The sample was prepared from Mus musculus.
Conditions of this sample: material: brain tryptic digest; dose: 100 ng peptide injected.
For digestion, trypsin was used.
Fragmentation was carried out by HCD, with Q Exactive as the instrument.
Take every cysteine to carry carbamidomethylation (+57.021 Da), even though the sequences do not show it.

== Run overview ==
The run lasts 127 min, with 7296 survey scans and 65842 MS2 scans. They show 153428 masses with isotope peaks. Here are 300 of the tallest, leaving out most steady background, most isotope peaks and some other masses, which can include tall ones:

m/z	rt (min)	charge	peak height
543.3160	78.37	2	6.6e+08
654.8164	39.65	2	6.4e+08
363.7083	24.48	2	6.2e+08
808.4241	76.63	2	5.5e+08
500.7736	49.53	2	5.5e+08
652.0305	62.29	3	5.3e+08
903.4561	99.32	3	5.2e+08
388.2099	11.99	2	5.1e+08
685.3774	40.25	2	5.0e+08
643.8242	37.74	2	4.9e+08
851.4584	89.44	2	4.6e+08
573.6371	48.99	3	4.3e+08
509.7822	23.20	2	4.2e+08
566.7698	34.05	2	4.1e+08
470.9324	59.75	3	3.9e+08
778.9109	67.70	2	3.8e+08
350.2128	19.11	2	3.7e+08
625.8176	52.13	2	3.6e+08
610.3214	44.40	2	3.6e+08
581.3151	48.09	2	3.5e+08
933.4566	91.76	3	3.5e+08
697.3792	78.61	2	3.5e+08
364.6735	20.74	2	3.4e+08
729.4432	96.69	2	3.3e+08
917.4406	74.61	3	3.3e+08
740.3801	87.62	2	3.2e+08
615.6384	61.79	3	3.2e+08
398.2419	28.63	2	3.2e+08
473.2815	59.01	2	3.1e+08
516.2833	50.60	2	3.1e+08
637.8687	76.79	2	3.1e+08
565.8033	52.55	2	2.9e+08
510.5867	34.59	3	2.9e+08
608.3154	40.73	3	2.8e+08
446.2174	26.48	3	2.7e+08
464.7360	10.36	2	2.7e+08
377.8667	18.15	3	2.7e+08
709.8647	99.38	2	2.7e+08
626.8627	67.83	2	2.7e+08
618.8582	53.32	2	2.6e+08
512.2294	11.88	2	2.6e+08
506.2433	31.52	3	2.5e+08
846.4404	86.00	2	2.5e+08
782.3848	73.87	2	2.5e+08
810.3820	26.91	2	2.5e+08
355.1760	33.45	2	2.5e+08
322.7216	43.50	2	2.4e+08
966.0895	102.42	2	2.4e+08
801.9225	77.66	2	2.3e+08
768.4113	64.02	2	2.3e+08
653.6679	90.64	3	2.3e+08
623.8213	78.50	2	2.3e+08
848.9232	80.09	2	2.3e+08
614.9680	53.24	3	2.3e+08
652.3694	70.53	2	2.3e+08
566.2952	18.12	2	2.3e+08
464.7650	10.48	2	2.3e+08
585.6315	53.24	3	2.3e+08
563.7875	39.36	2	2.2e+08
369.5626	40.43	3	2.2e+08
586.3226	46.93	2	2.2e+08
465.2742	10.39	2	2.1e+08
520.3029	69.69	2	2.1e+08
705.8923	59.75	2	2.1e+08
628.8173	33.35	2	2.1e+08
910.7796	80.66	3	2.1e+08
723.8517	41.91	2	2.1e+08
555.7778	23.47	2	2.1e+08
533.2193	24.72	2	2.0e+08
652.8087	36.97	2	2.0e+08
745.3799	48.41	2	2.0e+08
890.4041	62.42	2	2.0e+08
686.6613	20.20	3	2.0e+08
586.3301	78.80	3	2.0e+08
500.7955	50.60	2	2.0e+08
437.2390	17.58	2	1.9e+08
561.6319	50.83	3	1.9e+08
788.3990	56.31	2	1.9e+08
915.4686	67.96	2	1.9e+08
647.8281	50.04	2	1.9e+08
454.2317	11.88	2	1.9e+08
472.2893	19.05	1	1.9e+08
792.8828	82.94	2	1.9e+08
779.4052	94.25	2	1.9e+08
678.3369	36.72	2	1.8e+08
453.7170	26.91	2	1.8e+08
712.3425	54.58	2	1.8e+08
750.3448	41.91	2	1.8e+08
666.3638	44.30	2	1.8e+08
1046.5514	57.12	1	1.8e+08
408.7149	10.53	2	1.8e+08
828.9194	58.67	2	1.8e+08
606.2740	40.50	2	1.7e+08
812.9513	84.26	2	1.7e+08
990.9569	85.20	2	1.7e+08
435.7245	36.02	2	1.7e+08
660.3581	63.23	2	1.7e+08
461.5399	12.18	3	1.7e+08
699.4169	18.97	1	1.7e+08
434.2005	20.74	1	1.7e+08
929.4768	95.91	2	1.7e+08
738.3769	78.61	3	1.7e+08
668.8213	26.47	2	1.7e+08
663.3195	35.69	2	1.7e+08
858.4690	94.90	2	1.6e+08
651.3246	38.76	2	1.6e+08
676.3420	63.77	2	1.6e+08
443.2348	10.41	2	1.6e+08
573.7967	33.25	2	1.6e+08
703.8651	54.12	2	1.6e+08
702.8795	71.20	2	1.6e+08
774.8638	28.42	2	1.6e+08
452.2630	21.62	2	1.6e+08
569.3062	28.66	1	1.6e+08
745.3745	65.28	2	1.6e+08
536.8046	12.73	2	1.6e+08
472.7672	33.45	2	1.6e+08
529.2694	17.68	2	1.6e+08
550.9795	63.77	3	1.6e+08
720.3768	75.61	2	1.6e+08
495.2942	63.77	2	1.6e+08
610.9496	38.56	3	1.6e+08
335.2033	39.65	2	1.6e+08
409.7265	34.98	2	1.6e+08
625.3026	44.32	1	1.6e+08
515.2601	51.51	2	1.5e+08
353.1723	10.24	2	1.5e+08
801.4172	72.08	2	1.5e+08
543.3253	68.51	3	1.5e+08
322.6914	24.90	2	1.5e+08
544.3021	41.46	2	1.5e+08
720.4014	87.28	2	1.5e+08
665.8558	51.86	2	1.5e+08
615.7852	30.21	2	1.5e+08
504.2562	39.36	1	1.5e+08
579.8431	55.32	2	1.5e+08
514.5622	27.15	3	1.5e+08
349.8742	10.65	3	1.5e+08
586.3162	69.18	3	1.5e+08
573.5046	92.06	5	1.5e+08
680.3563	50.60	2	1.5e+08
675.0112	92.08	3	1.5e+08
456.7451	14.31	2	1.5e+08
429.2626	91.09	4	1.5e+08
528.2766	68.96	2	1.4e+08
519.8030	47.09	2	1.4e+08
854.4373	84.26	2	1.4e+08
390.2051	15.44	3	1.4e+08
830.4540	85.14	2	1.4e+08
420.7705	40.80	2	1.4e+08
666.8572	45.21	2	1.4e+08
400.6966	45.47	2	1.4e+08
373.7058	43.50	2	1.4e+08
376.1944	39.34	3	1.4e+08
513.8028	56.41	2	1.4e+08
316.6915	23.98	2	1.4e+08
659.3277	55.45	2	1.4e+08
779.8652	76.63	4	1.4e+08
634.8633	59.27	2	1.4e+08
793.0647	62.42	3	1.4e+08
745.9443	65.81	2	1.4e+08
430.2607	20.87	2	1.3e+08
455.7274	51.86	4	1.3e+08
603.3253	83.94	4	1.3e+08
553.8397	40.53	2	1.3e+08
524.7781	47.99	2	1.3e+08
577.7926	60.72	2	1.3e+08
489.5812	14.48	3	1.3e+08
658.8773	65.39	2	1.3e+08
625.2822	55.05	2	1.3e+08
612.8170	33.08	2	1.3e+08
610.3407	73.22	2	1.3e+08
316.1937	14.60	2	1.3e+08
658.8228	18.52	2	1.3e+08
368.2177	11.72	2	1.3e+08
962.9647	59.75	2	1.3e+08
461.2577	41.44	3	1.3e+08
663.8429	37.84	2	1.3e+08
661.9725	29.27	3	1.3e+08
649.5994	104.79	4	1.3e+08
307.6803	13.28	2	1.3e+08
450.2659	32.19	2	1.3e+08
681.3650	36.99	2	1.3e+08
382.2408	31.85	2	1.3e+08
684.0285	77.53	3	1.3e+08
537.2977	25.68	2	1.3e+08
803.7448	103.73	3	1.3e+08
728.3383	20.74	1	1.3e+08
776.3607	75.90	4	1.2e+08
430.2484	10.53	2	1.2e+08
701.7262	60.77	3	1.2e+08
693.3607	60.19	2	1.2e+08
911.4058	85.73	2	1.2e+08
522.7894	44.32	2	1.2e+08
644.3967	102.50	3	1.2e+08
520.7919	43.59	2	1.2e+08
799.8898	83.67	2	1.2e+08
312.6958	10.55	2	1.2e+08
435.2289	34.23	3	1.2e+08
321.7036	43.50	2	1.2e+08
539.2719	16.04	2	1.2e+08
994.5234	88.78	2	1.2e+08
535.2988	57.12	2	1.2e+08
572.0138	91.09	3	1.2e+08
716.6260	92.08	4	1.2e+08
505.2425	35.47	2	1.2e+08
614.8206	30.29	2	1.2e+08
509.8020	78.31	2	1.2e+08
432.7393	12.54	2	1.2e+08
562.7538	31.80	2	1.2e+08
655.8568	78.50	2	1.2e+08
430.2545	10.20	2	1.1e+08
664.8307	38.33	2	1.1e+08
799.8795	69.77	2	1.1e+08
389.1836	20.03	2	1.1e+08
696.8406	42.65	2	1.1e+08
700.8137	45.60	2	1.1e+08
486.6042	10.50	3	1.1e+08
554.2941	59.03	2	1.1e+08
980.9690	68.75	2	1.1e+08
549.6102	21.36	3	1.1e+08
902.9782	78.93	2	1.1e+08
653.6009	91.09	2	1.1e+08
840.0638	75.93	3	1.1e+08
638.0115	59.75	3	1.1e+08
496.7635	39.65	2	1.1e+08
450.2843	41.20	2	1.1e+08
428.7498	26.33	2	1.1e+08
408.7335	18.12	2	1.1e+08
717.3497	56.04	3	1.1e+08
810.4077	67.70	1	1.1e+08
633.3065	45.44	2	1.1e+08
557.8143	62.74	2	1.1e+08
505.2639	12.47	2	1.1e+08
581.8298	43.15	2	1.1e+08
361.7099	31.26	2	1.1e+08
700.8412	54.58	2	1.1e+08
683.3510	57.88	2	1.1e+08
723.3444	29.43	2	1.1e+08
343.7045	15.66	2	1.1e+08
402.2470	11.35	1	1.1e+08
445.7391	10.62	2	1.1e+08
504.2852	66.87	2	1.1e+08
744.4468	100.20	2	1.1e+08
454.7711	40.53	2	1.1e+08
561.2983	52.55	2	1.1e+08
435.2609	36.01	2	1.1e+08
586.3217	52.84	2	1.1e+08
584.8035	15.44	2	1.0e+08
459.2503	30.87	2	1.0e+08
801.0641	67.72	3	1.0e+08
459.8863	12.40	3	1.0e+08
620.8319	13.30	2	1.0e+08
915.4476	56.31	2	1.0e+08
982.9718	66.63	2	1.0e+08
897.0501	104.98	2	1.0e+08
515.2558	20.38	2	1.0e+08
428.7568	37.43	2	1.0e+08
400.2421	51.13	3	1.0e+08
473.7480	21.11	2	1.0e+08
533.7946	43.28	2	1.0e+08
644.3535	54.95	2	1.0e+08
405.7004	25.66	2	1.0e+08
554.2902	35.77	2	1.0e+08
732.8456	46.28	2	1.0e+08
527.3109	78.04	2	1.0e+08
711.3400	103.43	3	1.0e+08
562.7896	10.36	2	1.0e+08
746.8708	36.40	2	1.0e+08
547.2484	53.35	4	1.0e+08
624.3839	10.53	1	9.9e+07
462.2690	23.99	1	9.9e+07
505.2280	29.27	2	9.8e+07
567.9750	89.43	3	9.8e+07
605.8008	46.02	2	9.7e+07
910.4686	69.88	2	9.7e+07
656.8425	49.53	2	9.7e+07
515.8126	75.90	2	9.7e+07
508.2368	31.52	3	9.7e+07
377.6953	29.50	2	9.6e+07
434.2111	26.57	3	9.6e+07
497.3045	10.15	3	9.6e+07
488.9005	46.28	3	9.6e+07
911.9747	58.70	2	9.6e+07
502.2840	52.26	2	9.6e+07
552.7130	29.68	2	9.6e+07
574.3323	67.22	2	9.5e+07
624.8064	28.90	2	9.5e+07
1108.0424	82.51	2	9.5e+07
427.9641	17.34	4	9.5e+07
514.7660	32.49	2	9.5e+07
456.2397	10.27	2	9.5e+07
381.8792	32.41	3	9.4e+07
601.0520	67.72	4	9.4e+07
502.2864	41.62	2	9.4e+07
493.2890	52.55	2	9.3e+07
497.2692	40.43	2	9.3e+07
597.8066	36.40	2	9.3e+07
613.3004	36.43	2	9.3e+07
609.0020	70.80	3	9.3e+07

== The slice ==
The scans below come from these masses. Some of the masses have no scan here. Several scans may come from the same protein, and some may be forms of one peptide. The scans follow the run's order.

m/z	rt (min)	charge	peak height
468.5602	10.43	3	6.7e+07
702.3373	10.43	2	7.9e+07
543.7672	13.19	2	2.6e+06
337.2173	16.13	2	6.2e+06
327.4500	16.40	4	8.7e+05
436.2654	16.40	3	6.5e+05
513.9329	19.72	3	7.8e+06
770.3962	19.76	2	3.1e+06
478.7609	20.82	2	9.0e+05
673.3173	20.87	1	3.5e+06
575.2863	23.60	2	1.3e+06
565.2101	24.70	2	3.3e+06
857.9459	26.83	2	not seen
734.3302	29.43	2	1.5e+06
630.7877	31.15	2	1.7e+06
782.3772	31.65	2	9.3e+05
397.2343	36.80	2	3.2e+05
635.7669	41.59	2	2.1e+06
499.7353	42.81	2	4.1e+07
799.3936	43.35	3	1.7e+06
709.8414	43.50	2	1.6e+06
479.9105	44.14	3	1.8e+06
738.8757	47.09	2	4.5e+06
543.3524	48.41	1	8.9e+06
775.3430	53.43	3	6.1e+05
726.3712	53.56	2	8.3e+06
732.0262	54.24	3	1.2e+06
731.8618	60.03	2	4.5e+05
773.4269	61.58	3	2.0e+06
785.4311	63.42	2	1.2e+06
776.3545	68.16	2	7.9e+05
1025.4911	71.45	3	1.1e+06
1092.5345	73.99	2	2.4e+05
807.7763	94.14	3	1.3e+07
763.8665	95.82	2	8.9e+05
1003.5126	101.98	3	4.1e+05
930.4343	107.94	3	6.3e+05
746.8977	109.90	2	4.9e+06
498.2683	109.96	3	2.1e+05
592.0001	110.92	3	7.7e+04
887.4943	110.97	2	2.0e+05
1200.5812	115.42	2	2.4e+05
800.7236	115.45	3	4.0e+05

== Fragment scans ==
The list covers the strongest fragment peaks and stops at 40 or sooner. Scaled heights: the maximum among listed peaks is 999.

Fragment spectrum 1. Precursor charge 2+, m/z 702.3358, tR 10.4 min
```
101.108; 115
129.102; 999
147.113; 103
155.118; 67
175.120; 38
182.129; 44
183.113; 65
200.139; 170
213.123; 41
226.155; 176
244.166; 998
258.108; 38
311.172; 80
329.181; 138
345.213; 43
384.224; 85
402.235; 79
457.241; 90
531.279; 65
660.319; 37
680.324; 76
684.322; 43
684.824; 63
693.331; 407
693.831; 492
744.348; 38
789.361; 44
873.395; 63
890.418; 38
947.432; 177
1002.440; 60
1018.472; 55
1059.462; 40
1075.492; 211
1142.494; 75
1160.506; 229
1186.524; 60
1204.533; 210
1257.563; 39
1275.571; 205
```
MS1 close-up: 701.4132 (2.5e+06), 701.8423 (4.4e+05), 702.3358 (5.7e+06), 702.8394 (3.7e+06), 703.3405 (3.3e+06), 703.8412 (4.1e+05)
Explained peaks: y1 +K at 147.113, y2 +P at 244.166, y3 +T at 345.213, y4 +G at 402.235, y5 +E at 531.279, y6 +E at 660.319, y7 +E at 789.361, y8 +T at 890.418, y9 +G at 947.432, y10 +A at 1018.472, y11 +G at 1075.492, y12 +E at 1204.533, y13 +A at 1275.571, b2 +KA at 200.139, b3 +E at 329.181, b5 +GA at 457.241, b8 +GTE at 744.348, b9 +E at 873.395, b10 +E at 1002.440, b11 +G at 1059.462, b12 +T at 1160.506, b13 +P at 1257.563, y1-18 at 129.102, y2-18 at 226.155, y4-18 at 384.224, y12-18 at 1186.524, b2-18 at 182.129, b2-17 at 183.113, b3-18 at 311.172, b12-18 at 1142.494, a1 at 101.108, p-18^2 at 693.331, int AEG at 258.108, p-18^2 13C at 693.831
Peptide call: KAEGAGTEEEGTPK
Assignment confidence: 99%

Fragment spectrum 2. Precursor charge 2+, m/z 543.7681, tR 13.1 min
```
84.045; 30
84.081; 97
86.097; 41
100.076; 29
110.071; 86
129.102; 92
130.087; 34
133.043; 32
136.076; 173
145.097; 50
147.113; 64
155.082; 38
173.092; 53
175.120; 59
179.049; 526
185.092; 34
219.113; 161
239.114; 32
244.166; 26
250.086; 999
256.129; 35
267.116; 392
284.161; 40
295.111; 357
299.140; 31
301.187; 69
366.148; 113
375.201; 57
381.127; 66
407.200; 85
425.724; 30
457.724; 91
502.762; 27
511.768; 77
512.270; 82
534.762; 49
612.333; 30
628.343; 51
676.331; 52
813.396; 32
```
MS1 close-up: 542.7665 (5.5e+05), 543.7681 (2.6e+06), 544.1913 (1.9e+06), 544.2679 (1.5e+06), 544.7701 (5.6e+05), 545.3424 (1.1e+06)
Explained peaks: y1 +K at 147.113, y2 +P at 244.166, y3 +G at 301.187, y6 +EVM(+15.99) at 676.331, y7 +H at 813.396, y7^2 at 407.200, y8^2 +T at 457.724, b2 +AT at 173.092, y1-18 at 129.102, y1-17 at 130.087, y3-17 at 284.161, y6-64 at 612.333, y7-64^2 at 375.201, y8-64^2 at 425.724, b2-18 at 155.082, b3-18 at 256.129, a2 at 145.097, p-64^2 at 511.768, p-18^2 at 534.762, imm(E-18) at 84.045, imm(K-17) at 84.081, imm(H) at 110.071, p-64^2 13C at 512.270
Peptide call: ATTHEVM(+15.99)GPK
Assignment confidence: 99%

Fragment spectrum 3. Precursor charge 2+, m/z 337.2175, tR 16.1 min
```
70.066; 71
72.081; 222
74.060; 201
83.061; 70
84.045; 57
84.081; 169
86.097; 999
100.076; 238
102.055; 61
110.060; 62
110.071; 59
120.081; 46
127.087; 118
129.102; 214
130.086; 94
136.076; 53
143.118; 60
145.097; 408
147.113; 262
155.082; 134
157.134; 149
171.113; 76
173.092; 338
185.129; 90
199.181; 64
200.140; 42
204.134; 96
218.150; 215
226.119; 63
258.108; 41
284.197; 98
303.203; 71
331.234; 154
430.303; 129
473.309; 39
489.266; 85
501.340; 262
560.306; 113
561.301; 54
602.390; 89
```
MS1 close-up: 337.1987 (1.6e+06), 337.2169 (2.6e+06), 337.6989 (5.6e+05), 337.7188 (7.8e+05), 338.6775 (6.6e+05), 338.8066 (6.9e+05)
Explained peaks: y1 +K at 147.113, y2 +A at 218.150, y3 +L at 331.234, y4 +V at 430.303, y5 +A at 501.340, y6 +T at 602.390, b2 +AT at 173.092, y1-18 at 129.102, y1-17 at 130.086, y2-18 at 200.140, b2-18 at 155.082, b3-18 at 226.119, a2 at 145.097, int AV-28 at 143.118, int LA-28 at 157.134, int AV at 171.113, int LA at 185.129, int AVL at 284.197, imm(V) at 72.081, imm(T) at 74.060, imm(K-17) at 84.081, imm(L/I) at 86.097
Peptide call: ATAVLAK
Assignment confidence: 99%

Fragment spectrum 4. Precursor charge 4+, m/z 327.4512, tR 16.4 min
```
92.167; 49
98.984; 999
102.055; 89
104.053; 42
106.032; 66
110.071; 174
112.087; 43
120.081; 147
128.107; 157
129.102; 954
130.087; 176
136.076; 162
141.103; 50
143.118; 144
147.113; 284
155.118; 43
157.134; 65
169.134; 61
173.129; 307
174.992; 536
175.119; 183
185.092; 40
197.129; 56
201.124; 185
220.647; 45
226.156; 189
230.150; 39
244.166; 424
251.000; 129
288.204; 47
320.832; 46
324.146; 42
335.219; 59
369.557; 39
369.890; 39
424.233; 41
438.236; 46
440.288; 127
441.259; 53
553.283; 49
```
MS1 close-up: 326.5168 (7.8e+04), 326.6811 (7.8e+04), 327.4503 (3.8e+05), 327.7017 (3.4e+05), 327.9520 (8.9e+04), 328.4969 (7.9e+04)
Explained peaks: y1 +K at 147.113, y2 +P at 244.166, y4 +PV at 440.288, y4^2 at 220.647, y6^2 +TK at 335.219, y8^2 +PD at 441.259, y10^3 +PK at 369.557, b2 +VT at 201.124, y1-18 at 129.102, y1-17 at 130.087, y2-18 at 226.156, a2 at 173.129, int PKPD at 438.236, y10^3 13C at 369.890
Peptide call: VTPKPDTKPVPK
Assignment confidence: 99%

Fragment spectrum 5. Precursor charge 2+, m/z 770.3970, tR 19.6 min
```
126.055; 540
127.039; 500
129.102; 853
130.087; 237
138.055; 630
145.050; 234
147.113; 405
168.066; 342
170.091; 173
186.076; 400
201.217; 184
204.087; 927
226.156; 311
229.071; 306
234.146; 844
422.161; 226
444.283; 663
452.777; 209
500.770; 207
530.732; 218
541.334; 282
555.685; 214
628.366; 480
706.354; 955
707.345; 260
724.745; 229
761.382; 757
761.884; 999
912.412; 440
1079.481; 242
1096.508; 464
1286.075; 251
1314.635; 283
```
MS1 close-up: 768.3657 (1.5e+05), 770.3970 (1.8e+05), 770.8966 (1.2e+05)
Explained peaks: y1 +K at 147.113, y2 +S at 234.146, y4 +PL at 444.283, y6 +PS at 628.366, y14 at 1314.635, y15^2 +P at 706.354, b2 +KP at 226.156, b10 at 912.412, b12 +PS at 1096.508, y1-18 at 129.102, y1-17 at 130.087, b12-17 at 1079.481, p-18^2 at 761.382, p-17^2 at 761.884
Peptide call: KPGNNEGSGAPSPLSK
Assignment confidence: 90%

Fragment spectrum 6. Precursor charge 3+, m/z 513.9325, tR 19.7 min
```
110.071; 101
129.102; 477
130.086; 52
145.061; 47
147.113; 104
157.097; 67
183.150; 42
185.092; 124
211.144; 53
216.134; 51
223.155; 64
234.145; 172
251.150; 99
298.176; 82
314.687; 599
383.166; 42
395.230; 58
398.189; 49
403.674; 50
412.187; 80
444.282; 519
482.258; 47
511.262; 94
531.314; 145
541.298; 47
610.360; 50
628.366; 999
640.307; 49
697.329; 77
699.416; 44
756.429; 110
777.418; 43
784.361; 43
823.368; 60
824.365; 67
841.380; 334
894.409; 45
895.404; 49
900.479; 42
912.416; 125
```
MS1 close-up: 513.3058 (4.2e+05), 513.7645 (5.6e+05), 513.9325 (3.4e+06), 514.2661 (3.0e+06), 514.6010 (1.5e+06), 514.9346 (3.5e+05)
Same neutral mass as scan 5, in a different charge state and at about the same time. The peaks in common include that scan's b10, y1, y2, y4 and y6.
Explained peaks: y1 +K at 147.113, y2 +S at 234.145, y4 +PL at 444.282, y5 +S at 531.314, y6 +P at 628.366, y6^2 at 314.687, y8 +GA at 756.429, y10 +GS at 900.479, b5 at 511.262, b6 +E at 640.307, b7 +G at 697.329, b8 +S at 784.361, b9 +G at 841.380, b10 +A at 912.416, y1-18 at 129.102, y1-17 at 130.086, y2-18 at 216.134, y6-18 at 610.360, b9-18 at 823.368, b9-18^2 at 412.187, b10-18 at 894.409, int GS at 145.061, int PS-28 at 157.097, int PL-28 at 183.150, int PS at 185.092, int PL at 211.144, int SPL at 298.176, int PGNN at 383.166, int PSPL at 395.230, int PSPLS at 482.258, b10-18 13C at 895.404
Peptide call: KPGNNEGSGAPSPLSK
Assignment confidence: 99%

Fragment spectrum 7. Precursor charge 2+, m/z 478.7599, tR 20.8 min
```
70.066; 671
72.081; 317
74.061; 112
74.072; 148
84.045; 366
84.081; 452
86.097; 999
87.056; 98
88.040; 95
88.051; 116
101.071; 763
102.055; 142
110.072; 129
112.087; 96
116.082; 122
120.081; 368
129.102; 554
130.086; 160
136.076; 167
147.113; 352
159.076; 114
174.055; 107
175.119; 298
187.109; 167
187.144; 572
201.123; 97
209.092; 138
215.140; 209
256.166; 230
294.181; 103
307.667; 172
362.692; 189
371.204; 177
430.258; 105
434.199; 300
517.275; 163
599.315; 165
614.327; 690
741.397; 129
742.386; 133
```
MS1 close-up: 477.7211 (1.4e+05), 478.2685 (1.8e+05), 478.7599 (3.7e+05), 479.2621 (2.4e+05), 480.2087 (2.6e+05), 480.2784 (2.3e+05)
Explained peaks: y1 +R at 175.119, y5 at 517.275, y6 +P at 614.327, y6^2 at 307.667, y7 +Q at 742.386, b2 +TL at 215.140, y7-18^2 at 362.692, a1 at 74.061, a2 at 187.144, int AS at 159.076, imm(P) at 70.066, imm(Q-17) at 84.045, imm(L/I) at 86.097, imm(Q) at 101.071, imm(R-17) at 112.087
Peptide call: TLQPPASSR
Assignment confidence: 98%

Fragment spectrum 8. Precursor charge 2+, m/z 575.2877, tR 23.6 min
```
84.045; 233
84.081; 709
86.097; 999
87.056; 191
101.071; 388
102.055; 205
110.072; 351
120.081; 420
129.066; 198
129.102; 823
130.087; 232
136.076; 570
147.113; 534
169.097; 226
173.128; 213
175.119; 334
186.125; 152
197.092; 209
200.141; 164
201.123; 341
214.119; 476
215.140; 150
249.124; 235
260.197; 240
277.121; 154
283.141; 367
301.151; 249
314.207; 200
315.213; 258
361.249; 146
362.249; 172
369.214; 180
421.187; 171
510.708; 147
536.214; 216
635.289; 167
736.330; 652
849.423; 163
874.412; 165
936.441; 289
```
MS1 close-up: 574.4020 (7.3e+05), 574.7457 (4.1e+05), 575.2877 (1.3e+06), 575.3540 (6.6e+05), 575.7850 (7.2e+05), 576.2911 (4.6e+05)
Explained peaks: y1 +K at 147.113, y3 +NC at 421.187, y4 +D at 536.214, y6 +TV at 736.330, y7 +I at 849.423, y8 +S at 936.441, b2 +VN at 214.119, b3 +S at 301.151, y1-18 at 129.102, y1-17 at 130.087, b2-17 at 197.092, b3-18 at 283.141, a2 at 186.125, int ITV at 314.207, imm(K-17) at 84.081, imm(L/I) at 86.097, imm(N) at 87.056
Peptide call: VNSITVDNCK
Assignment confidence: 99%

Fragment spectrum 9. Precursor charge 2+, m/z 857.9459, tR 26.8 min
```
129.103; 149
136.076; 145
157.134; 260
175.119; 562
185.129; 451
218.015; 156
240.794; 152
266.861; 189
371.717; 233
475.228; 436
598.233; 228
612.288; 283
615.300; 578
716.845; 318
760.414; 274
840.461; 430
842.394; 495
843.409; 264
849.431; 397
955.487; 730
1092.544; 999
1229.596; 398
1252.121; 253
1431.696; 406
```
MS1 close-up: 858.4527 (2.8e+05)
Explained peaks: y1 +R at 175.119, y4 +GNE at 475.228, y5 +H at 612.288, y7 +MV at 842.394, y8 +L at 955.487, y9 +H at 1092.544, y10 +H at 1229.596, y10^2 at 615.300, y12 +TT at 1431.696, b2 +AL at 185.129, b7 at 760.414, a2 at 157.134, p-17^2 at 849.431
Peptide call: ALVTTHHLMVHGNER
Assignment confidence: 99%

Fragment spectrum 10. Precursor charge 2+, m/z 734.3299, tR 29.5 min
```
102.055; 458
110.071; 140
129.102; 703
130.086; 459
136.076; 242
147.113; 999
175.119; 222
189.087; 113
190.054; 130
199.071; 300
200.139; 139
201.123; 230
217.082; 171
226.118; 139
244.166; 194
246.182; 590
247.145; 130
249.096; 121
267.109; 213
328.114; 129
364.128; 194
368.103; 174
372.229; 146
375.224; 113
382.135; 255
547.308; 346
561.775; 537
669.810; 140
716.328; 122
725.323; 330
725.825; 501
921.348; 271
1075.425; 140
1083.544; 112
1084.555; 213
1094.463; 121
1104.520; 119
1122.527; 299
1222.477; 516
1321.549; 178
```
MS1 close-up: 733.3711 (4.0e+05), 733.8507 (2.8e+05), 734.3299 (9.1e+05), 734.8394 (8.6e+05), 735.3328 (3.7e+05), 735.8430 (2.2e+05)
Explained peaks: y1 +K at 147.113, y2 +V at 246.182, y3 +E at 375.224, y5 +AT at 547.308, y11 at 1122.527, y11^2 at 561.775, y13^2 +SE at 669.810, b2 +ES at 217.082, b9 at 921.348, b12 +ATE at 1222.477, b13 +V at 1321.549, y1-18 at 129.102, y1-17 at 130.086, y11-18 at 1104.520, b2-18 at 199.071, b3-18 at 328.114, b11-18 at 1075.425, a1 at 102.055, a2 at 189.087, p-18^2 at 725.323, p-17^2 at 725.825, int PQ at 226.118
Peptide call: ESEPQAAADATEVK, carrying a sodium ion in place of a proton (+21.982 Da) at an undetermined site
Assignment confidence: 90%

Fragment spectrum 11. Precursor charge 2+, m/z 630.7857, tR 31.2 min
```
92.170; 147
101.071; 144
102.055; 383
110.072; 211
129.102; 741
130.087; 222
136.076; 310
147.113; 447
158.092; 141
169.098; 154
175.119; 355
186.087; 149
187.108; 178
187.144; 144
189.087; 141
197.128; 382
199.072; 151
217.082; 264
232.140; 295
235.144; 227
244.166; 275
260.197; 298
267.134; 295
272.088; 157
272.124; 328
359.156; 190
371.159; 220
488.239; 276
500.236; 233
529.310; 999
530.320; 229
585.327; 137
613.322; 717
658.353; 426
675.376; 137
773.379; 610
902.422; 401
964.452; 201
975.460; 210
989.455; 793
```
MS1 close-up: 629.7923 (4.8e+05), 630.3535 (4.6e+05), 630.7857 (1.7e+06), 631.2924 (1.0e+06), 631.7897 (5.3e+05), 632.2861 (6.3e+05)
Explained peaks: y1 +R at 175.119, y2 +G at 232.140, y5 +PSL at 529.310, y6 +E at 658.353, y7 +D at 773.379, y8 +E at 902.422, y9 +S at 989.455, b3 +GDV at 272.124, b4 +S at 359.156, y1-17 at 158.092, imm(E) at 102.055
Peptide call: GDVSEDEPSLGR
Assignment confidence: 90%

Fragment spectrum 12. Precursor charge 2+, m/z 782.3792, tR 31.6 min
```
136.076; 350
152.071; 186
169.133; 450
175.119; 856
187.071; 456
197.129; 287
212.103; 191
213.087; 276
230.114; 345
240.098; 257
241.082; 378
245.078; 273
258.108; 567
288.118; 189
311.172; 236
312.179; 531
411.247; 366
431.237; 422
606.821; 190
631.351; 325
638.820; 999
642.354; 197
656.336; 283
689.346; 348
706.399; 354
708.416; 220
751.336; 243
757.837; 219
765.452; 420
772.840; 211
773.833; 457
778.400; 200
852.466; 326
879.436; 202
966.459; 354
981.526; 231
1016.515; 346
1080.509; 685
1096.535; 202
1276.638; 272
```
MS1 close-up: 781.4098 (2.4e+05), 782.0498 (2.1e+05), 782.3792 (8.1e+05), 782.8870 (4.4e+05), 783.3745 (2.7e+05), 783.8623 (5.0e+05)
Explained peaks: y1 +R at 175.119, y4 +GQA at 431.237, y6 +SI at 631.351, y7 +M(+15.99) at 778.400, y8 +T at 879.436, y9 +S at 966.459, y10 +N at 1080.509, y12 +PV at 1276.638, y12^2 at 638.820, y13^2 +T at 689.346, b2 +GE at 187.071, b3 +T at 288.118, y10-64 at 1016.515, y12-64^2 at 606.821, int PVN at 311.172
Peptide call: GETPVNSTM(+15.99)SIGQAR
Assignment confidence: 99%

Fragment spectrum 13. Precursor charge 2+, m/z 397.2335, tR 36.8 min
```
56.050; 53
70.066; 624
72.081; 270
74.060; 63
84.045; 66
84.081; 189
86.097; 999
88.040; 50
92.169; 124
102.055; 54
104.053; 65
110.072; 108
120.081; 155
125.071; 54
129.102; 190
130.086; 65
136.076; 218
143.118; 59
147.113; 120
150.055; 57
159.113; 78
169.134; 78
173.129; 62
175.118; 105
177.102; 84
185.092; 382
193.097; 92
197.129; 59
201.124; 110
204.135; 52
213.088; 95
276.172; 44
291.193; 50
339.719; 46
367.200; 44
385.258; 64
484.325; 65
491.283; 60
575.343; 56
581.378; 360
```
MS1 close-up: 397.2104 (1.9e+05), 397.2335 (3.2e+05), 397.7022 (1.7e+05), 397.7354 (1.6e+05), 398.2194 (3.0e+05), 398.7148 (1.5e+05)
Explained peaks: y1 +R at 175.118, y3 +LP at 385.258, y4 +V at 484.325, y5 +P at 581.378, y5^2 at 291.193, y6^2 +P at 339.719, b2 +DP at 213.088, a1 at 88.040, a2 at 185.092, int PV-28 at 169.134, int PV at 197.129, imm(P) at 70.066, imm(V) at 72.081, imm(L/I) at 86.097
Peptide call: DPPVLPR
Assignment confidence: 95%

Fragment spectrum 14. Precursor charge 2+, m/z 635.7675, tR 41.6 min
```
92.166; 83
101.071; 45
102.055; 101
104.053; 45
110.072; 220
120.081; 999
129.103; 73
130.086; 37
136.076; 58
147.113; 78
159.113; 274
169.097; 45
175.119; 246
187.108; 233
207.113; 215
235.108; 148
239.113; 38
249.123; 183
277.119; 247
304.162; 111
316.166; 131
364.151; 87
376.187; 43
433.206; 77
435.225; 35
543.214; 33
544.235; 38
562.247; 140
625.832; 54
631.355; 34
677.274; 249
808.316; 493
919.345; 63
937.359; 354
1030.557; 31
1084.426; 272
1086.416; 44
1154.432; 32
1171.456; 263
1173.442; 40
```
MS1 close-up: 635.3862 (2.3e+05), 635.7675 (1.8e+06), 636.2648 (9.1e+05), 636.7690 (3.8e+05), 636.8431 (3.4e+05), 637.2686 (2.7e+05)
Explained peaks: y1 +R at 175.119, y2 +E at 304.162, y3 +E at 433.206, y4 +E at 562.247, y5 +D at 677.274, y6 +M at 808.316, y7 +E at 937.359, y8 +F at 1084.426, y9 +S at 1171.456, b2 +VS at 187.108, y4-18 at 544.235, y7-18 at 919.345, y9-17 at 1154.432, b2-18 at 169.097, b3-18 at 316.166, a2 at 159.113, int SF-28 at 207.113, int SF at 235.108, int FE-28 at 249.123, int FE at 277.119, int SFE at 364.151, imm(E) at 102.055, imm(M) at 104.053, imm(F) at 120.081
Peptide call: VSFEMDEEER
Assignment confidence: 99%

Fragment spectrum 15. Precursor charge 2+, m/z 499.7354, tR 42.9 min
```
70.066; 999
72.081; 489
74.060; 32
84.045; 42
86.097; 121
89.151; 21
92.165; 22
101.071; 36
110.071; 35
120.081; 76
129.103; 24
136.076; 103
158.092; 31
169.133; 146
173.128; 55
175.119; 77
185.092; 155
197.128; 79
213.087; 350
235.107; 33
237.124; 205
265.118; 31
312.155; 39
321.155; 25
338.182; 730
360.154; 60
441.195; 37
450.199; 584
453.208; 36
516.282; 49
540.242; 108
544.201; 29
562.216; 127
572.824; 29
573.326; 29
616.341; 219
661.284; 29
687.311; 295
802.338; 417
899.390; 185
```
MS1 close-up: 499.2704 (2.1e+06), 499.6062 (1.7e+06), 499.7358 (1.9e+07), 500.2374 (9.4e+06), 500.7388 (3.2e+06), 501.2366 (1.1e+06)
Explained peaks: y1 +R at 175.119, y2 +Y at 338.182, y3 +D at 453.208, y4 +S at 540.242, y5 +F at 687.311, y6 +D at 802.338, y7 +P at 899.390, y7^2 at 450.199, b2 +VP at 197.128, b3 +D at 312.155, b6 +FSD at 661.284, y1-17 at 158.092, y2-17 at 321.155, y7-18^2 at 441.195, a2 at 169.133, int PD-28 at 185.092, int PD at 213.087, int FS at 235.107, int PDF at 360.154, int PDFSD at 562.216, imm(P) at 70.066, imm(V) at 72.081, imm(F) at 120.081, imm(Y) at 136.076
Peptide call: VPDFSDYR
Assignment confidence: 99%

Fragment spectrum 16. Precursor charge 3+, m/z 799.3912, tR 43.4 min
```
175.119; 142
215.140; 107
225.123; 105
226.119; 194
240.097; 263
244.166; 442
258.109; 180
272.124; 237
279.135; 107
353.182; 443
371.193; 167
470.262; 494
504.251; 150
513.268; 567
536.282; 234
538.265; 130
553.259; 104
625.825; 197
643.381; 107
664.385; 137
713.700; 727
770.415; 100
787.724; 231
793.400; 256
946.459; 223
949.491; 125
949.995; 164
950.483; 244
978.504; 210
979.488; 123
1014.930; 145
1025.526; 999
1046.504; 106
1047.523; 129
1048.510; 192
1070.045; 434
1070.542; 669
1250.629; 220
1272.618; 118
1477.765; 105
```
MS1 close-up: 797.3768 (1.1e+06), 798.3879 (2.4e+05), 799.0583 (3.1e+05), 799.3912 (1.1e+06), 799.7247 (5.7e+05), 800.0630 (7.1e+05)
Explained peaks: y1 +R at 175.119, y4 +PTY at 536.282, y5 +K at 664.385, y8 +GQE at 978.504, y13 at 1477.765, y17^2 at 949.491, y20^2 +PGS at 1070.045, y20^3 at 713.700, b2 +EQ at 258.109, b19^2 at 979.488, b2-18 at 240.097, p-18^3 at 793.400, y17^2 13C at 949.995, y20^2 13C at 1070.542
Peptide call: EQPGSPHSVSGEILGQEKPTYR
Assignment confidence: 90%

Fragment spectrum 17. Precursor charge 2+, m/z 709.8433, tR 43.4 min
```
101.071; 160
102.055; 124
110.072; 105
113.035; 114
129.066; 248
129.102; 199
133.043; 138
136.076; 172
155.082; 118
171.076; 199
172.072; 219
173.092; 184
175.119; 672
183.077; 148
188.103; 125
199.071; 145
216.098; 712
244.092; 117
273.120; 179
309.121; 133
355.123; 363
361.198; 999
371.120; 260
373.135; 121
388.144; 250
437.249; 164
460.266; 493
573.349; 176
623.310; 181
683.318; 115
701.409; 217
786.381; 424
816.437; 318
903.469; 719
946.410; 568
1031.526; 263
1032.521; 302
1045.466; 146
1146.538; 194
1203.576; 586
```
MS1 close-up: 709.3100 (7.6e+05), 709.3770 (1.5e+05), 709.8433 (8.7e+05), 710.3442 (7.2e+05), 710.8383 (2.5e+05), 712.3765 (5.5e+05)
Explained peaks: y1 +R at 175.119, y2 +W at 361.198, y3 +V at 460.266, y4 +L at 573.349, y5 +Q at 701.409, y6 +D at 816.437, y7 +S at 903.469, y8 +Q at 1031.526, y10 +GD at 1203.576, b2 +TN at 216.098, b3 +G at 273.120, b4 +D at 388.144, b2-17 at 199.071, b4-17 at 371.120, a2 at 188.103, int NG at 172.072, int DQ at 244.092, imm(Q) at 101.071, y8 13C at 1032.521
Peptide call: TNGDQSDQLVWR
Assignment confidence: 99%
Further peaks fit a co-eluting peptide: EAGDVCYADVYR, 2+, precursor 709.31. Ions: b4 at 373.135, y3 at 437.249, y5 at 623.310, y6 at 786.381, y7 at 946.410

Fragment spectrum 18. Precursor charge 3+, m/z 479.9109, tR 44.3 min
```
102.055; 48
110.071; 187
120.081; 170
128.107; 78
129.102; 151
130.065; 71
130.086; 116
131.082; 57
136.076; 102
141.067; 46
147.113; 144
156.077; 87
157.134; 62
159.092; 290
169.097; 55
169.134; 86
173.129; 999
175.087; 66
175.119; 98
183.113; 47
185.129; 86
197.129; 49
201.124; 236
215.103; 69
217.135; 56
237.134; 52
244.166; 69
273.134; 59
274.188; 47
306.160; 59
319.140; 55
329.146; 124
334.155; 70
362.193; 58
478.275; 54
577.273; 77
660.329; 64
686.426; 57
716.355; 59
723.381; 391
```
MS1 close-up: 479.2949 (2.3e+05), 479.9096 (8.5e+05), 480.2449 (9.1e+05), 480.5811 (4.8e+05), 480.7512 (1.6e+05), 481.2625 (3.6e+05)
Explained peaks: y1 +K at 147.113, y6 at 723.381, y6^2 at 362.193, b2 +SI at 201.124, y1-18 at 129.102, y1-17 at 130.086, b2-18 at 183.113, a2 at 173.129, int VD at 215.103, int HV at 237.134, int VDN at 329.146, int PENHV at 577.273, imm(E) at 102.055, imm(H) at 110.071, imm(W) at 159.092
Peptide call: SIVDNWPENHVK
Assignment confidence: 90%

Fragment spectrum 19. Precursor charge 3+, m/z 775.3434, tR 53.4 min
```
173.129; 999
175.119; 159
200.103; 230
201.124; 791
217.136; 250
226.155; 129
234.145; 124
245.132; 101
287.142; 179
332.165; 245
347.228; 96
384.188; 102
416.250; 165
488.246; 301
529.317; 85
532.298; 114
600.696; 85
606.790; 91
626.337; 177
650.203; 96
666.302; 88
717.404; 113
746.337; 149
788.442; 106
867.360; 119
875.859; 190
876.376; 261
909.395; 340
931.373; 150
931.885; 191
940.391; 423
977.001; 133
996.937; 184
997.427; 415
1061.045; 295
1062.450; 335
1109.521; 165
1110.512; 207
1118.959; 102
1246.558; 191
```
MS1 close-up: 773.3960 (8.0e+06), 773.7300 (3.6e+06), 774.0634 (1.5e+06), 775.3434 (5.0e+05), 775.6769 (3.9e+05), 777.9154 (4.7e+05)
Explained peaks: y1 +R at 175.119, y4 +SPE at 488.246, y6 +EE at 746.337, y7 +Y at 909.395, y9 +SI at 1109.521, y10 +H at 1246.558, y14^2 at 875.859, y15^2 +E at 940.391, y16^2 +L at 996.937, y17^2 +M at 1062.450, b2 +SL at 201.124, b3 +M at 332.165, y3-17 at 384.188, y14-17^2 at 867.360, y15-18^2 at 931.373, y15-17^2 at 931.885, a2 at 173.129, int LM-28 at 217.136, int LM at 245.132
Peptide call: SLMLENTECHSIYEESPER
Assignment confidence: 99%

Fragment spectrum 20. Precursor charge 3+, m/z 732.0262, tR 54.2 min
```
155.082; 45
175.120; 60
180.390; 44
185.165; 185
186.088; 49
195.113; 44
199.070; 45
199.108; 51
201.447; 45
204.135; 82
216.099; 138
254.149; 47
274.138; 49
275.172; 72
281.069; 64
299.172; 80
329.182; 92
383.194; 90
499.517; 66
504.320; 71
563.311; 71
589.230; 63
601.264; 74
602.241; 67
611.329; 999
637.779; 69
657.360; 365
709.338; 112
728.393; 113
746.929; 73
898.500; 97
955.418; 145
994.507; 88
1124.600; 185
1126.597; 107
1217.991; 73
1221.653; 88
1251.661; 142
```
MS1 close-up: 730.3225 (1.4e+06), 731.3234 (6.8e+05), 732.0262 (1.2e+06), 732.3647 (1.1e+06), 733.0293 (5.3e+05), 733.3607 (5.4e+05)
Explained peaks: y2 +GK at 204.135, y3 +A at 275.172, y7 at 657.360, y7^2 at 329.182, y8 +A at 728.393, y10 +GL at 898.500, y12 +PE at 1124.600, y13 +P at 1221.653, y13^2 at 611.329, b2 +SQ at 216.099, b7 at 589.230, b2-17 at 199.070, b11-18 at 955.418, int PG at 155.082, int QG at 186.088, int PP at 195.113, int PT at 199.108, int PGV at 254.149, int SPTP at 383.194
Peptide call: SQGGGDSVSPTPPEGLAPGVEAGK
Assignment confidence: 90%

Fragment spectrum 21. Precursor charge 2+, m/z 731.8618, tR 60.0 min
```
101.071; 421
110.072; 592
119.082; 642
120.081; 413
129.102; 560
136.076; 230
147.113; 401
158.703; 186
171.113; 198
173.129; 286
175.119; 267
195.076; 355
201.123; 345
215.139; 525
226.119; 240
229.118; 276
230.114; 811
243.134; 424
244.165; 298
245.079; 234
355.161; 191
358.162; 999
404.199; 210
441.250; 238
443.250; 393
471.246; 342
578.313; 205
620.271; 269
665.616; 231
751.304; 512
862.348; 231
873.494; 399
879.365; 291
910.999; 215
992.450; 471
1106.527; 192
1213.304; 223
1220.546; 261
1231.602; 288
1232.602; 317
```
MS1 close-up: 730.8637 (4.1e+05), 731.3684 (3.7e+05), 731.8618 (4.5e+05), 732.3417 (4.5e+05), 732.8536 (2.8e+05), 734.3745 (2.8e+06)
Explained peaks: y1 +K at 147.113, y2 +P at 244.165, y3 +C at 404.199, y5 +TD at 620.271, y6 +M at 751.304, y7 +Q at 879.365, y8 +I at 992.450, y10 +DI at 1220.546, b2 +LE at 243.134, b3 +D at 358.162, b4 +I at 471.246, y1-18 at 129.102, y7-17 at 862.348, a2 at 215.139, a4 at 443.250, imm(Q) at 101.071
Peptide call: LEDIIQMTDCPK
Assignment confidence: 90%

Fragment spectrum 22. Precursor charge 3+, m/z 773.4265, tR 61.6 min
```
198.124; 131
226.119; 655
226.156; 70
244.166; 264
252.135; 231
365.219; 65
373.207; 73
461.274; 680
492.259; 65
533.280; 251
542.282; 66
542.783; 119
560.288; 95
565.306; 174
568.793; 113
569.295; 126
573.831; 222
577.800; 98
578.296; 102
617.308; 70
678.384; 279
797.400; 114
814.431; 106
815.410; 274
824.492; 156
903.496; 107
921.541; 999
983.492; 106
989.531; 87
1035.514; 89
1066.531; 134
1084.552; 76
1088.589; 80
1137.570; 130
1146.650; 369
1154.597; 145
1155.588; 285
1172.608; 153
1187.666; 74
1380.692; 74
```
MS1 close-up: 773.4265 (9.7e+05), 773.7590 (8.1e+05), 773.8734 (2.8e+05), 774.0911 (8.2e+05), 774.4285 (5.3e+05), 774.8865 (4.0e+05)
Explained peaks: y2 +PK at 244.166, y8 at 824.492, y9 +P at 921.541, y9^2 at 461.274, y11 +PQ at 1146.650, y11^2 at 573.831, b2 +QP at 226.119, b12 at 1172.608, y2-18 at 226.156, b5-17 at 560.288, b6-17 at 617.308, b8-17 at 815.410, b10-17 at 983.492, b11-17 at 1084.552, b11-18^2 at 542.282, b12-18 at 1154.597, b12-17 at 1155.588, b12-18^2 at 577.800, b12-17^2 at 578.296, b14-17 at 1380.692, a2 at 198.124, int PPVA at 365.219
Peptide call: QPTLHGPTPATAPQPPVAEALPK
Assignment confidence: 60%

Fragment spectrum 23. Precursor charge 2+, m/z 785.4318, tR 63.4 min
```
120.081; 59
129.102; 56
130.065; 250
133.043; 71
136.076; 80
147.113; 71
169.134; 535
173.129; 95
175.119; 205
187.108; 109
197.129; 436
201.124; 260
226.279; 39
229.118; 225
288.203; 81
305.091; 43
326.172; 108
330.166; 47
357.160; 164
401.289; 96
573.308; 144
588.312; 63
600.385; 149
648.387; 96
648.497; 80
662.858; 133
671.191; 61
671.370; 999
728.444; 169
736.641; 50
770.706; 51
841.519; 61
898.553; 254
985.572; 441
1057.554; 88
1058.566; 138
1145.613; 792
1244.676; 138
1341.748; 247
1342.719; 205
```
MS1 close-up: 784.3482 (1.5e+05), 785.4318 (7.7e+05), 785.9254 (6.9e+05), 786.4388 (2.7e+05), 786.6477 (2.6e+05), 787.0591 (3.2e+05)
Explained peaks: y1 +R at 175.119, y2 +L at 288.203, y3 +I at 401.289, y5 +AQ at 600.385, y6 +Q at 728.444, y7 +L at 841.519, y8 +G at 898.553, y9 +S at 985.572, y10 +C at 1145.613, y10^2 at 573.308, y11 +V at 1244.676, y12 +P at 1341.748, y12^2 at 671.370, b2 +VE at 229.118, b3 +P at 326.172, y12-17^2 at 662.858, a2 at 201.124, int PV-28 at 169.134, int PV at 197.129, int CSG at 305.091, int PVC at 357.160, imm(C(cam)) at 133.043
Peptide call: VEPVCSGLQAQILR
Assignment confidence: 99%

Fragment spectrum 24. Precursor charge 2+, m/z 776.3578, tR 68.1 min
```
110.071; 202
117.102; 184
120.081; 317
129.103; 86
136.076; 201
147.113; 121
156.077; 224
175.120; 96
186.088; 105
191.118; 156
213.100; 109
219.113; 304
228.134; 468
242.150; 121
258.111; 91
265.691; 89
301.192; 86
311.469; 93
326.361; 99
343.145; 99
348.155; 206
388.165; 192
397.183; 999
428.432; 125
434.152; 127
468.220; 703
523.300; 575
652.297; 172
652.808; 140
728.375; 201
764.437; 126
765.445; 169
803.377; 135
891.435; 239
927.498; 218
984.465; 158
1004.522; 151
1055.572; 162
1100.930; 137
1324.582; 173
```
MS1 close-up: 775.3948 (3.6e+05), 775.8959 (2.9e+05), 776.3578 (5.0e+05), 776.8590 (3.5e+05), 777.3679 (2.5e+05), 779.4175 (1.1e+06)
Explained peaks: y1 +H at 156.077, y2 +G at 213.100, y4 +PS at 397.183, y5 +A at 468.220, y7 +FI at 728.375, y8 +Y at 891.435, y9 +L at 1004.522, y11 +CC at 1324.582, b2 +VQ at 228.134, b3 +C at 388.165, int CCL at 434.152, imm(H) at 110.071, imm(F) at 120.081, imm(Y) at 136.076
Peptide call: VQCCLYFIAPSGH
Assignment confidence: 99%

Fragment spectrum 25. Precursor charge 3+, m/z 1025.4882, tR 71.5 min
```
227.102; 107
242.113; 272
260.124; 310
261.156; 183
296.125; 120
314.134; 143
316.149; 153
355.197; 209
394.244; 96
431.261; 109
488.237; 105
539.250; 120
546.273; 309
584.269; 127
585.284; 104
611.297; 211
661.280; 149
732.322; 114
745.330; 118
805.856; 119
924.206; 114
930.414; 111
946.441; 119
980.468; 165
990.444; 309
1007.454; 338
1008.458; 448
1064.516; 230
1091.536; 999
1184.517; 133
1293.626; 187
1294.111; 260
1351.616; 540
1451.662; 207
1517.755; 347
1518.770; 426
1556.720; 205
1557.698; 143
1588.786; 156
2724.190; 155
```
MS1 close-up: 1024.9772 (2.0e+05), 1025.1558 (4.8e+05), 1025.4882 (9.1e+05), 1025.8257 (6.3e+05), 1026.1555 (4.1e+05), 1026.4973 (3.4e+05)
Explained peaks: y2 +NK at 261.156, y4 +AV at 431.261, y10 at 1091.536, y10^2 at 546.273, y14 at 1517.755, y15 +A at 1588.786, y20^2 at 1064.516, y24^2 at 1294.111, y25^2 +D at 1351.616, y27^2 +SI at 1451.662, b3 +TAS at 260.124, b5 +ID at 488.237, b15 at 1557.698, b3-18 at 242.113, b4-18 at 355.197, int EP at 227.102, int PES-18 at 296.125, int PES at 314.134, int SID at 316.149, int PYAHAA at 611.297, int PATFED at 661.280, y14 13C at 1518.770
Peptide call: TASIDSN(+0.98)QEPYAHAAPESIPATFEDAVNK
Assignment confidence: 60%
Competing matches: TASIDSNQ(+0.98)EPYAHAAPESIPATFEDAVNK (confidence 25%)
Same sequence; the site is what is uncertain.

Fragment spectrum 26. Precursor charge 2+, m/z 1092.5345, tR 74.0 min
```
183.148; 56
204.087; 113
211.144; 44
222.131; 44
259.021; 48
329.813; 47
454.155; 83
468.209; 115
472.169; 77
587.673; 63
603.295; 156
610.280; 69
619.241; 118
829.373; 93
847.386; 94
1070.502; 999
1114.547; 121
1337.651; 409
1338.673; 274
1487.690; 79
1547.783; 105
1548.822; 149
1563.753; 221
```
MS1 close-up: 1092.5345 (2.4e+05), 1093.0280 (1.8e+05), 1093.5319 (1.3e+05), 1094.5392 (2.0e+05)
Explained peaks: y5 at 603.295, y10 at 1070.502, y13 +PAV at 1337.651, y15 +PI at 1547.783, b8 at 847.386, b11 +PAV at 1114.547, b5-18 at 472.169, b6-18 at 619.241, b8-18 at 829.373, b16-18 at 1563.753, int PI-28 at 183.148, int PI at 211.144, int PPGTD at 468.209
Peptide call: ESGTDFPIPAVPPGTDPETEK
Assignment confidence: 60%

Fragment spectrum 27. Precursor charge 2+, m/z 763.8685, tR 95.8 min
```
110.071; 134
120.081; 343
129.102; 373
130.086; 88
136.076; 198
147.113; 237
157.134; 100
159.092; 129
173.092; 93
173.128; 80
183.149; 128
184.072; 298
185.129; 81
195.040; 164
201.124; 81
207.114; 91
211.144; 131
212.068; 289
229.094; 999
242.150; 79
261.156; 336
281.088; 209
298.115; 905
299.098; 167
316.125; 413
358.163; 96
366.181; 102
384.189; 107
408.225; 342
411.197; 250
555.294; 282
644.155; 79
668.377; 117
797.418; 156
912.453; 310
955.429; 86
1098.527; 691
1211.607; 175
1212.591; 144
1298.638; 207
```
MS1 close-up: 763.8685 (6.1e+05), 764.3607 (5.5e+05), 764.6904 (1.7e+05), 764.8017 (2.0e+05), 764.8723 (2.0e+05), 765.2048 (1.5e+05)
Explained peaks: y1 +K at 147.113, y2 +N at 261.156, y3 +F at 408.225, y4 +F at 555.294, y5 +L at 668.377, y6 +E at 797.418, y7 +D at 912.453, y8 +W at 1098.527, y9 +I at 1211.607, y10 +S at 1298.638, b2 +NN at 229.094, b3 +S at 316.125, y1-18 at 129.102, y1-17 at 130.086, b2-17 at 212.068, b3-18 at 298.115, b3-17 at 299.098, b4-18 at 411.197, b8-17 at 955.429, int SI-28 at 173.128, int SI at 201.124, int DEL at 358.163, imm(F) at 120.081, imm(W) at 159.092
Peptide call: NNSIWDELFFNK
Assignment confidence: 99%

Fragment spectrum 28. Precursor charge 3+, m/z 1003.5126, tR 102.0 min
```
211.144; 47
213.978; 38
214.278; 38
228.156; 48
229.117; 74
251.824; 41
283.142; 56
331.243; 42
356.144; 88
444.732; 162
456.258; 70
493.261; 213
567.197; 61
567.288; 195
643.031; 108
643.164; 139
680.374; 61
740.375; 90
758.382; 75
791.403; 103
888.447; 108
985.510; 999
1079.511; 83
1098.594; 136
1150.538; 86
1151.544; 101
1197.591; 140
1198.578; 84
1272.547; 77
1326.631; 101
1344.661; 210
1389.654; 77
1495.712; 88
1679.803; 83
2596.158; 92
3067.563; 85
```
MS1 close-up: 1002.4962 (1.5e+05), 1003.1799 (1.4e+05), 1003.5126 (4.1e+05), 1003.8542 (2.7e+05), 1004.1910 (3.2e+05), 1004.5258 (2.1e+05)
Explained peaks: y7 at 791.403, y8^2 +P at 444.732, y9 +P at 985.510, y9^2 at 493.261, y10 +L at 1098.594, b7 at 758.382, b12 at 1197.591, b13 +F at 1344.661, b7-18 at 740.375, int LP at 211.144, int PGQ at 283.142, int PLNNQ at 567.288, int PLNNQL at 680.374
Peptide call: FPGQNTLPGDGLFPLNNQLPPPSSTFPR
Assignment confidence: 90%

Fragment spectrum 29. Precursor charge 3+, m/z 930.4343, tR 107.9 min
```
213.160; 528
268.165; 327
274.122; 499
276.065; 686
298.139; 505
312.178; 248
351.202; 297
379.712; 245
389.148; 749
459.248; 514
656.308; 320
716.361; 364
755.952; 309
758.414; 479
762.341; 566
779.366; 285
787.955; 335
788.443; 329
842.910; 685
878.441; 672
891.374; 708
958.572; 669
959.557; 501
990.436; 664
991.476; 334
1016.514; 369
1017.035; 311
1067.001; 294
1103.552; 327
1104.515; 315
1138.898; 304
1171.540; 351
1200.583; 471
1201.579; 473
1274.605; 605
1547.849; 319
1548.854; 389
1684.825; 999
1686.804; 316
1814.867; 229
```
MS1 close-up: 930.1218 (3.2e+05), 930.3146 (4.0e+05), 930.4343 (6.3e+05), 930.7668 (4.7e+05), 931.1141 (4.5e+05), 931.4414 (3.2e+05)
Explained peaks: no assignments
Peptide call: no confident match

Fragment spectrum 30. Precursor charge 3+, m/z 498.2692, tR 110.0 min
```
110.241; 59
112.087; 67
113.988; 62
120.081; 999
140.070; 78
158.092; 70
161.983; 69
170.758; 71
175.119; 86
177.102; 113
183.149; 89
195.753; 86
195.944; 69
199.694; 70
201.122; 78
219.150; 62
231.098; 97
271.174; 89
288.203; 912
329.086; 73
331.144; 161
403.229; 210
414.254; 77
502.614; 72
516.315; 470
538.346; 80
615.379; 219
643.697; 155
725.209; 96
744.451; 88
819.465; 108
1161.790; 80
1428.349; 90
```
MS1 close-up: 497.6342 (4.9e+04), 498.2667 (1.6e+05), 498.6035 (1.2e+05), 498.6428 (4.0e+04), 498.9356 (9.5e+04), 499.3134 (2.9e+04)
Explained peaks: y1 +R at 175.119, y2 +L at 288.203, y3 +D at 403.229, y4 +L at 516.315, y5 +V at 615.379, y7 +GF at 819.465, b2 +TE at 231.098, y1-17 at 158.092, y2-17 at 271.174, y6-18 at 744.451, int CGL at 331.144, imm(R-17) at 112.087, imm(F) at 120.081
Peptide call: TECGLLGFVLDLR
Assignment confidence: 99%

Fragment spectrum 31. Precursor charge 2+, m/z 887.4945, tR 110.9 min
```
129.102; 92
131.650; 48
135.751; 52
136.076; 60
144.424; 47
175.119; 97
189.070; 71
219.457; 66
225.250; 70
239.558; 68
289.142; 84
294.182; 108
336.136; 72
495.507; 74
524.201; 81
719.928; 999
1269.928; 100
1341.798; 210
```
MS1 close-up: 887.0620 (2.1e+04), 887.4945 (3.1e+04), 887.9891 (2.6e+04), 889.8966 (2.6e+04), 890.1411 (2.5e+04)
Explained peaks: y2 +FK at 294.182, y13 at 1341.798, y14^2 +P at 719.928, b2 +MG at 189.070, b3 +F at 336.136, y1-18 at 129.102
Peptide call: MGFPPGAAQALVLQVFK
Assignment confidence: 90%

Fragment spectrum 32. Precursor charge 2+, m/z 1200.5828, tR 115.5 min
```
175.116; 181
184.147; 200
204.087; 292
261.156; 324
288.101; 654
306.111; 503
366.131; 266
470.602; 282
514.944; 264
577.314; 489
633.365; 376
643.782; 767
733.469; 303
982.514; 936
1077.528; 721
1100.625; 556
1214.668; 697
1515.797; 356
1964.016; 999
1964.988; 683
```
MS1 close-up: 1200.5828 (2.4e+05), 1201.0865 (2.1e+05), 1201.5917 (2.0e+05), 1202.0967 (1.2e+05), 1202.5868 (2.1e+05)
Explained peaks: y2 +NK at 261.156, y6 at 633.365, y11 at 1100.625, y12 +N at 1214.668, y15 +SDV at 1515.797, y19 at 1964.016, y19^2 at 982.514, b3 +SSM at 306.111, b3-18 at 288.101
Peptide call: SSMMPGFFSDVNPLSAVSSVVNK
Assignment confidence: 90%

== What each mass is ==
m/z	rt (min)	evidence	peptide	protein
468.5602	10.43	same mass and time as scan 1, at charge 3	KAEGAGTEEEGTPK	Basp1
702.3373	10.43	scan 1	KAEGAGTEEEGTPK	Basp1
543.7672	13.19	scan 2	ATTHEVM(+15.99)GPK	Snap91
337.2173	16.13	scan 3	ATAVLAK	Ube2v1
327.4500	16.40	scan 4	VTPKPDTKPVPK	Pclo
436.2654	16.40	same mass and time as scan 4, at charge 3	VTPKPDTKPVPK	Pclo
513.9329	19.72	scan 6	KPGNNEGSGAPSPLSK	Snap91
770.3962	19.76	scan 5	KPGNNEGSGAPSPLSK	Snap91
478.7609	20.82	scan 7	TLQPPASSR	Vgf
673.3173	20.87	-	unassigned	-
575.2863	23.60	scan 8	VNSITVDNCK	Cap2
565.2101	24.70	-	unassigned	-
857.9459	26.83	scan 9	ALVTTHHLMVHGNER	Snap91
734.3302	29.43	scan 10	ESEPQAAADATEVK, carrying a sodium ion in place of a proton (+21.982 Da) at an undetermined site	Basp1
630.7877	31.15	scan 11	GDVSEDEPSLGR	Rnmt
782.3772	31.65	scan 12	GETPVNSTM(+15.99)SIGQAR	Gng3
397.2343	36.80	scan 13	DPPVLPR	Nudcd3
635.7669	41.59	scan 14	VSFEMDEEER	Chchd6
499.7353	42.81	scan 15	VPDFSDYR	Uqcrfs1
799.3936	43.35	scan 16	EQPGSPHSVSGEILGQEKPTYR	Pclo
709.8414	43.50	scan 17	TNGDQSDQLVWR	Cpne6
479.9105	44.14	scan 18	SIVDNWPENHVK	Me2
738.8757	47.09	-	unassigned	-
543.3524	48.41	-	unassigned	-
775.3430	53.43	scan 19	SLMLENTECHSIYEESPER	Wdr47
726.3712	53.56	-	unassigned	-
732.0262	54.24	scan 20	SQGGGDSVSPTPPEGLAPGVEAGK	Abr
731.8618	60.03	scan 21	LEDIIQMTDCPK	Rasgrf2
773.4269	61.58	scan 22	QPTLHGPTPATAPQPPVAEALPK (uncertain)	Pclo, if the peptide is right
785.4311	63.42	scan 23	VEPVCSGLQAQILR	Chchd6
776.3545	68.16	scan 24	VQCCLYFIAPSGH	Septin7
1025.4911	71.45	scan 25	TASIDSN(+0.98)QEPYAHAAPESIPATFEDAVNK (site uncertain)	Me2
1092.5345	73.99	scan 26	ESGTDFPIPAVPPGTDPETEK (uncertain)	Septin4, if the peptide is right
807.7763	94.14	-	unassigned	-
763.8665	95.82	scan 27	NNSIWDELFFNK	Acsl6
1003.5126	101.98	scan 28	FPGQNTLPGDGLFPLNNQLPPPSSTFPR	Dlgap4
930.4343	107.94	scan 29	unassigned	-
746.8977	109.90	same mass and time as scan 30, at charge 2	TECGLLGFVLDLR	Atp2b2
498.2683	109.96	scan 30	TECGLLGFVLDLR	Atp2b2
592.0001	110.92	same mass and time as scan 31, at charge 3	MGFPPGAAQALVLQVFK	Nudcd3
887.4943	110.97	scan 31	MGFPPGAAQALVLQVFK	Nudcd3
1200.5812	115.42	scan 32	SSMMPGFFSDVNPLSAVSSVVNK	Pclo
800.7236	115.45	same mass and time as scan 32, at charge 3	SSMMPGFFSDVNPLSAVSSVVNK	Pclo

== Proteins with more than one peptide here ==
- Scans 1 and 10: 2 peptides of Brain acid soluble protein 1 (Basp1, Q91XV3). These scans cover residues 25-52 of its 226 residues.
- Scans 2, 5, 6 and 9: 3 peptides of Clathrin coat assembly protein AP180 (Snap91, Q61548). These scans cover residues 29-38, 78-92 and 289-304 of its 901 residues.
- Scans 4, 16 and 32: 3 peptides of Protein piccolo (Pclo, Q9QYX7). These scans cover residues 147-169, 800-811 and 2284-2305 of its 5068 residues. Scan 22 may belong here too.
- Scans 13 and 31: 2 peptides of NudC domain-containing protein 3 (Nudcd3, Q8R1N4). These scans cover residues 51-67 and 166-172 of its 363 residues.
- Scans 14 and 23: 2 peptides of MICOS complex subunit Mic25 (Chchd6, Q91VN4). These scans cover residues 12-21 and 231-244 of its 273 residues.
- Scans 18 and 25: 2 peptides of NAD-dependent malic enzyme, mitochondrial (Me2, Q99KE1). These scans cover residues 145-156 and 355-383 of its 589 residues.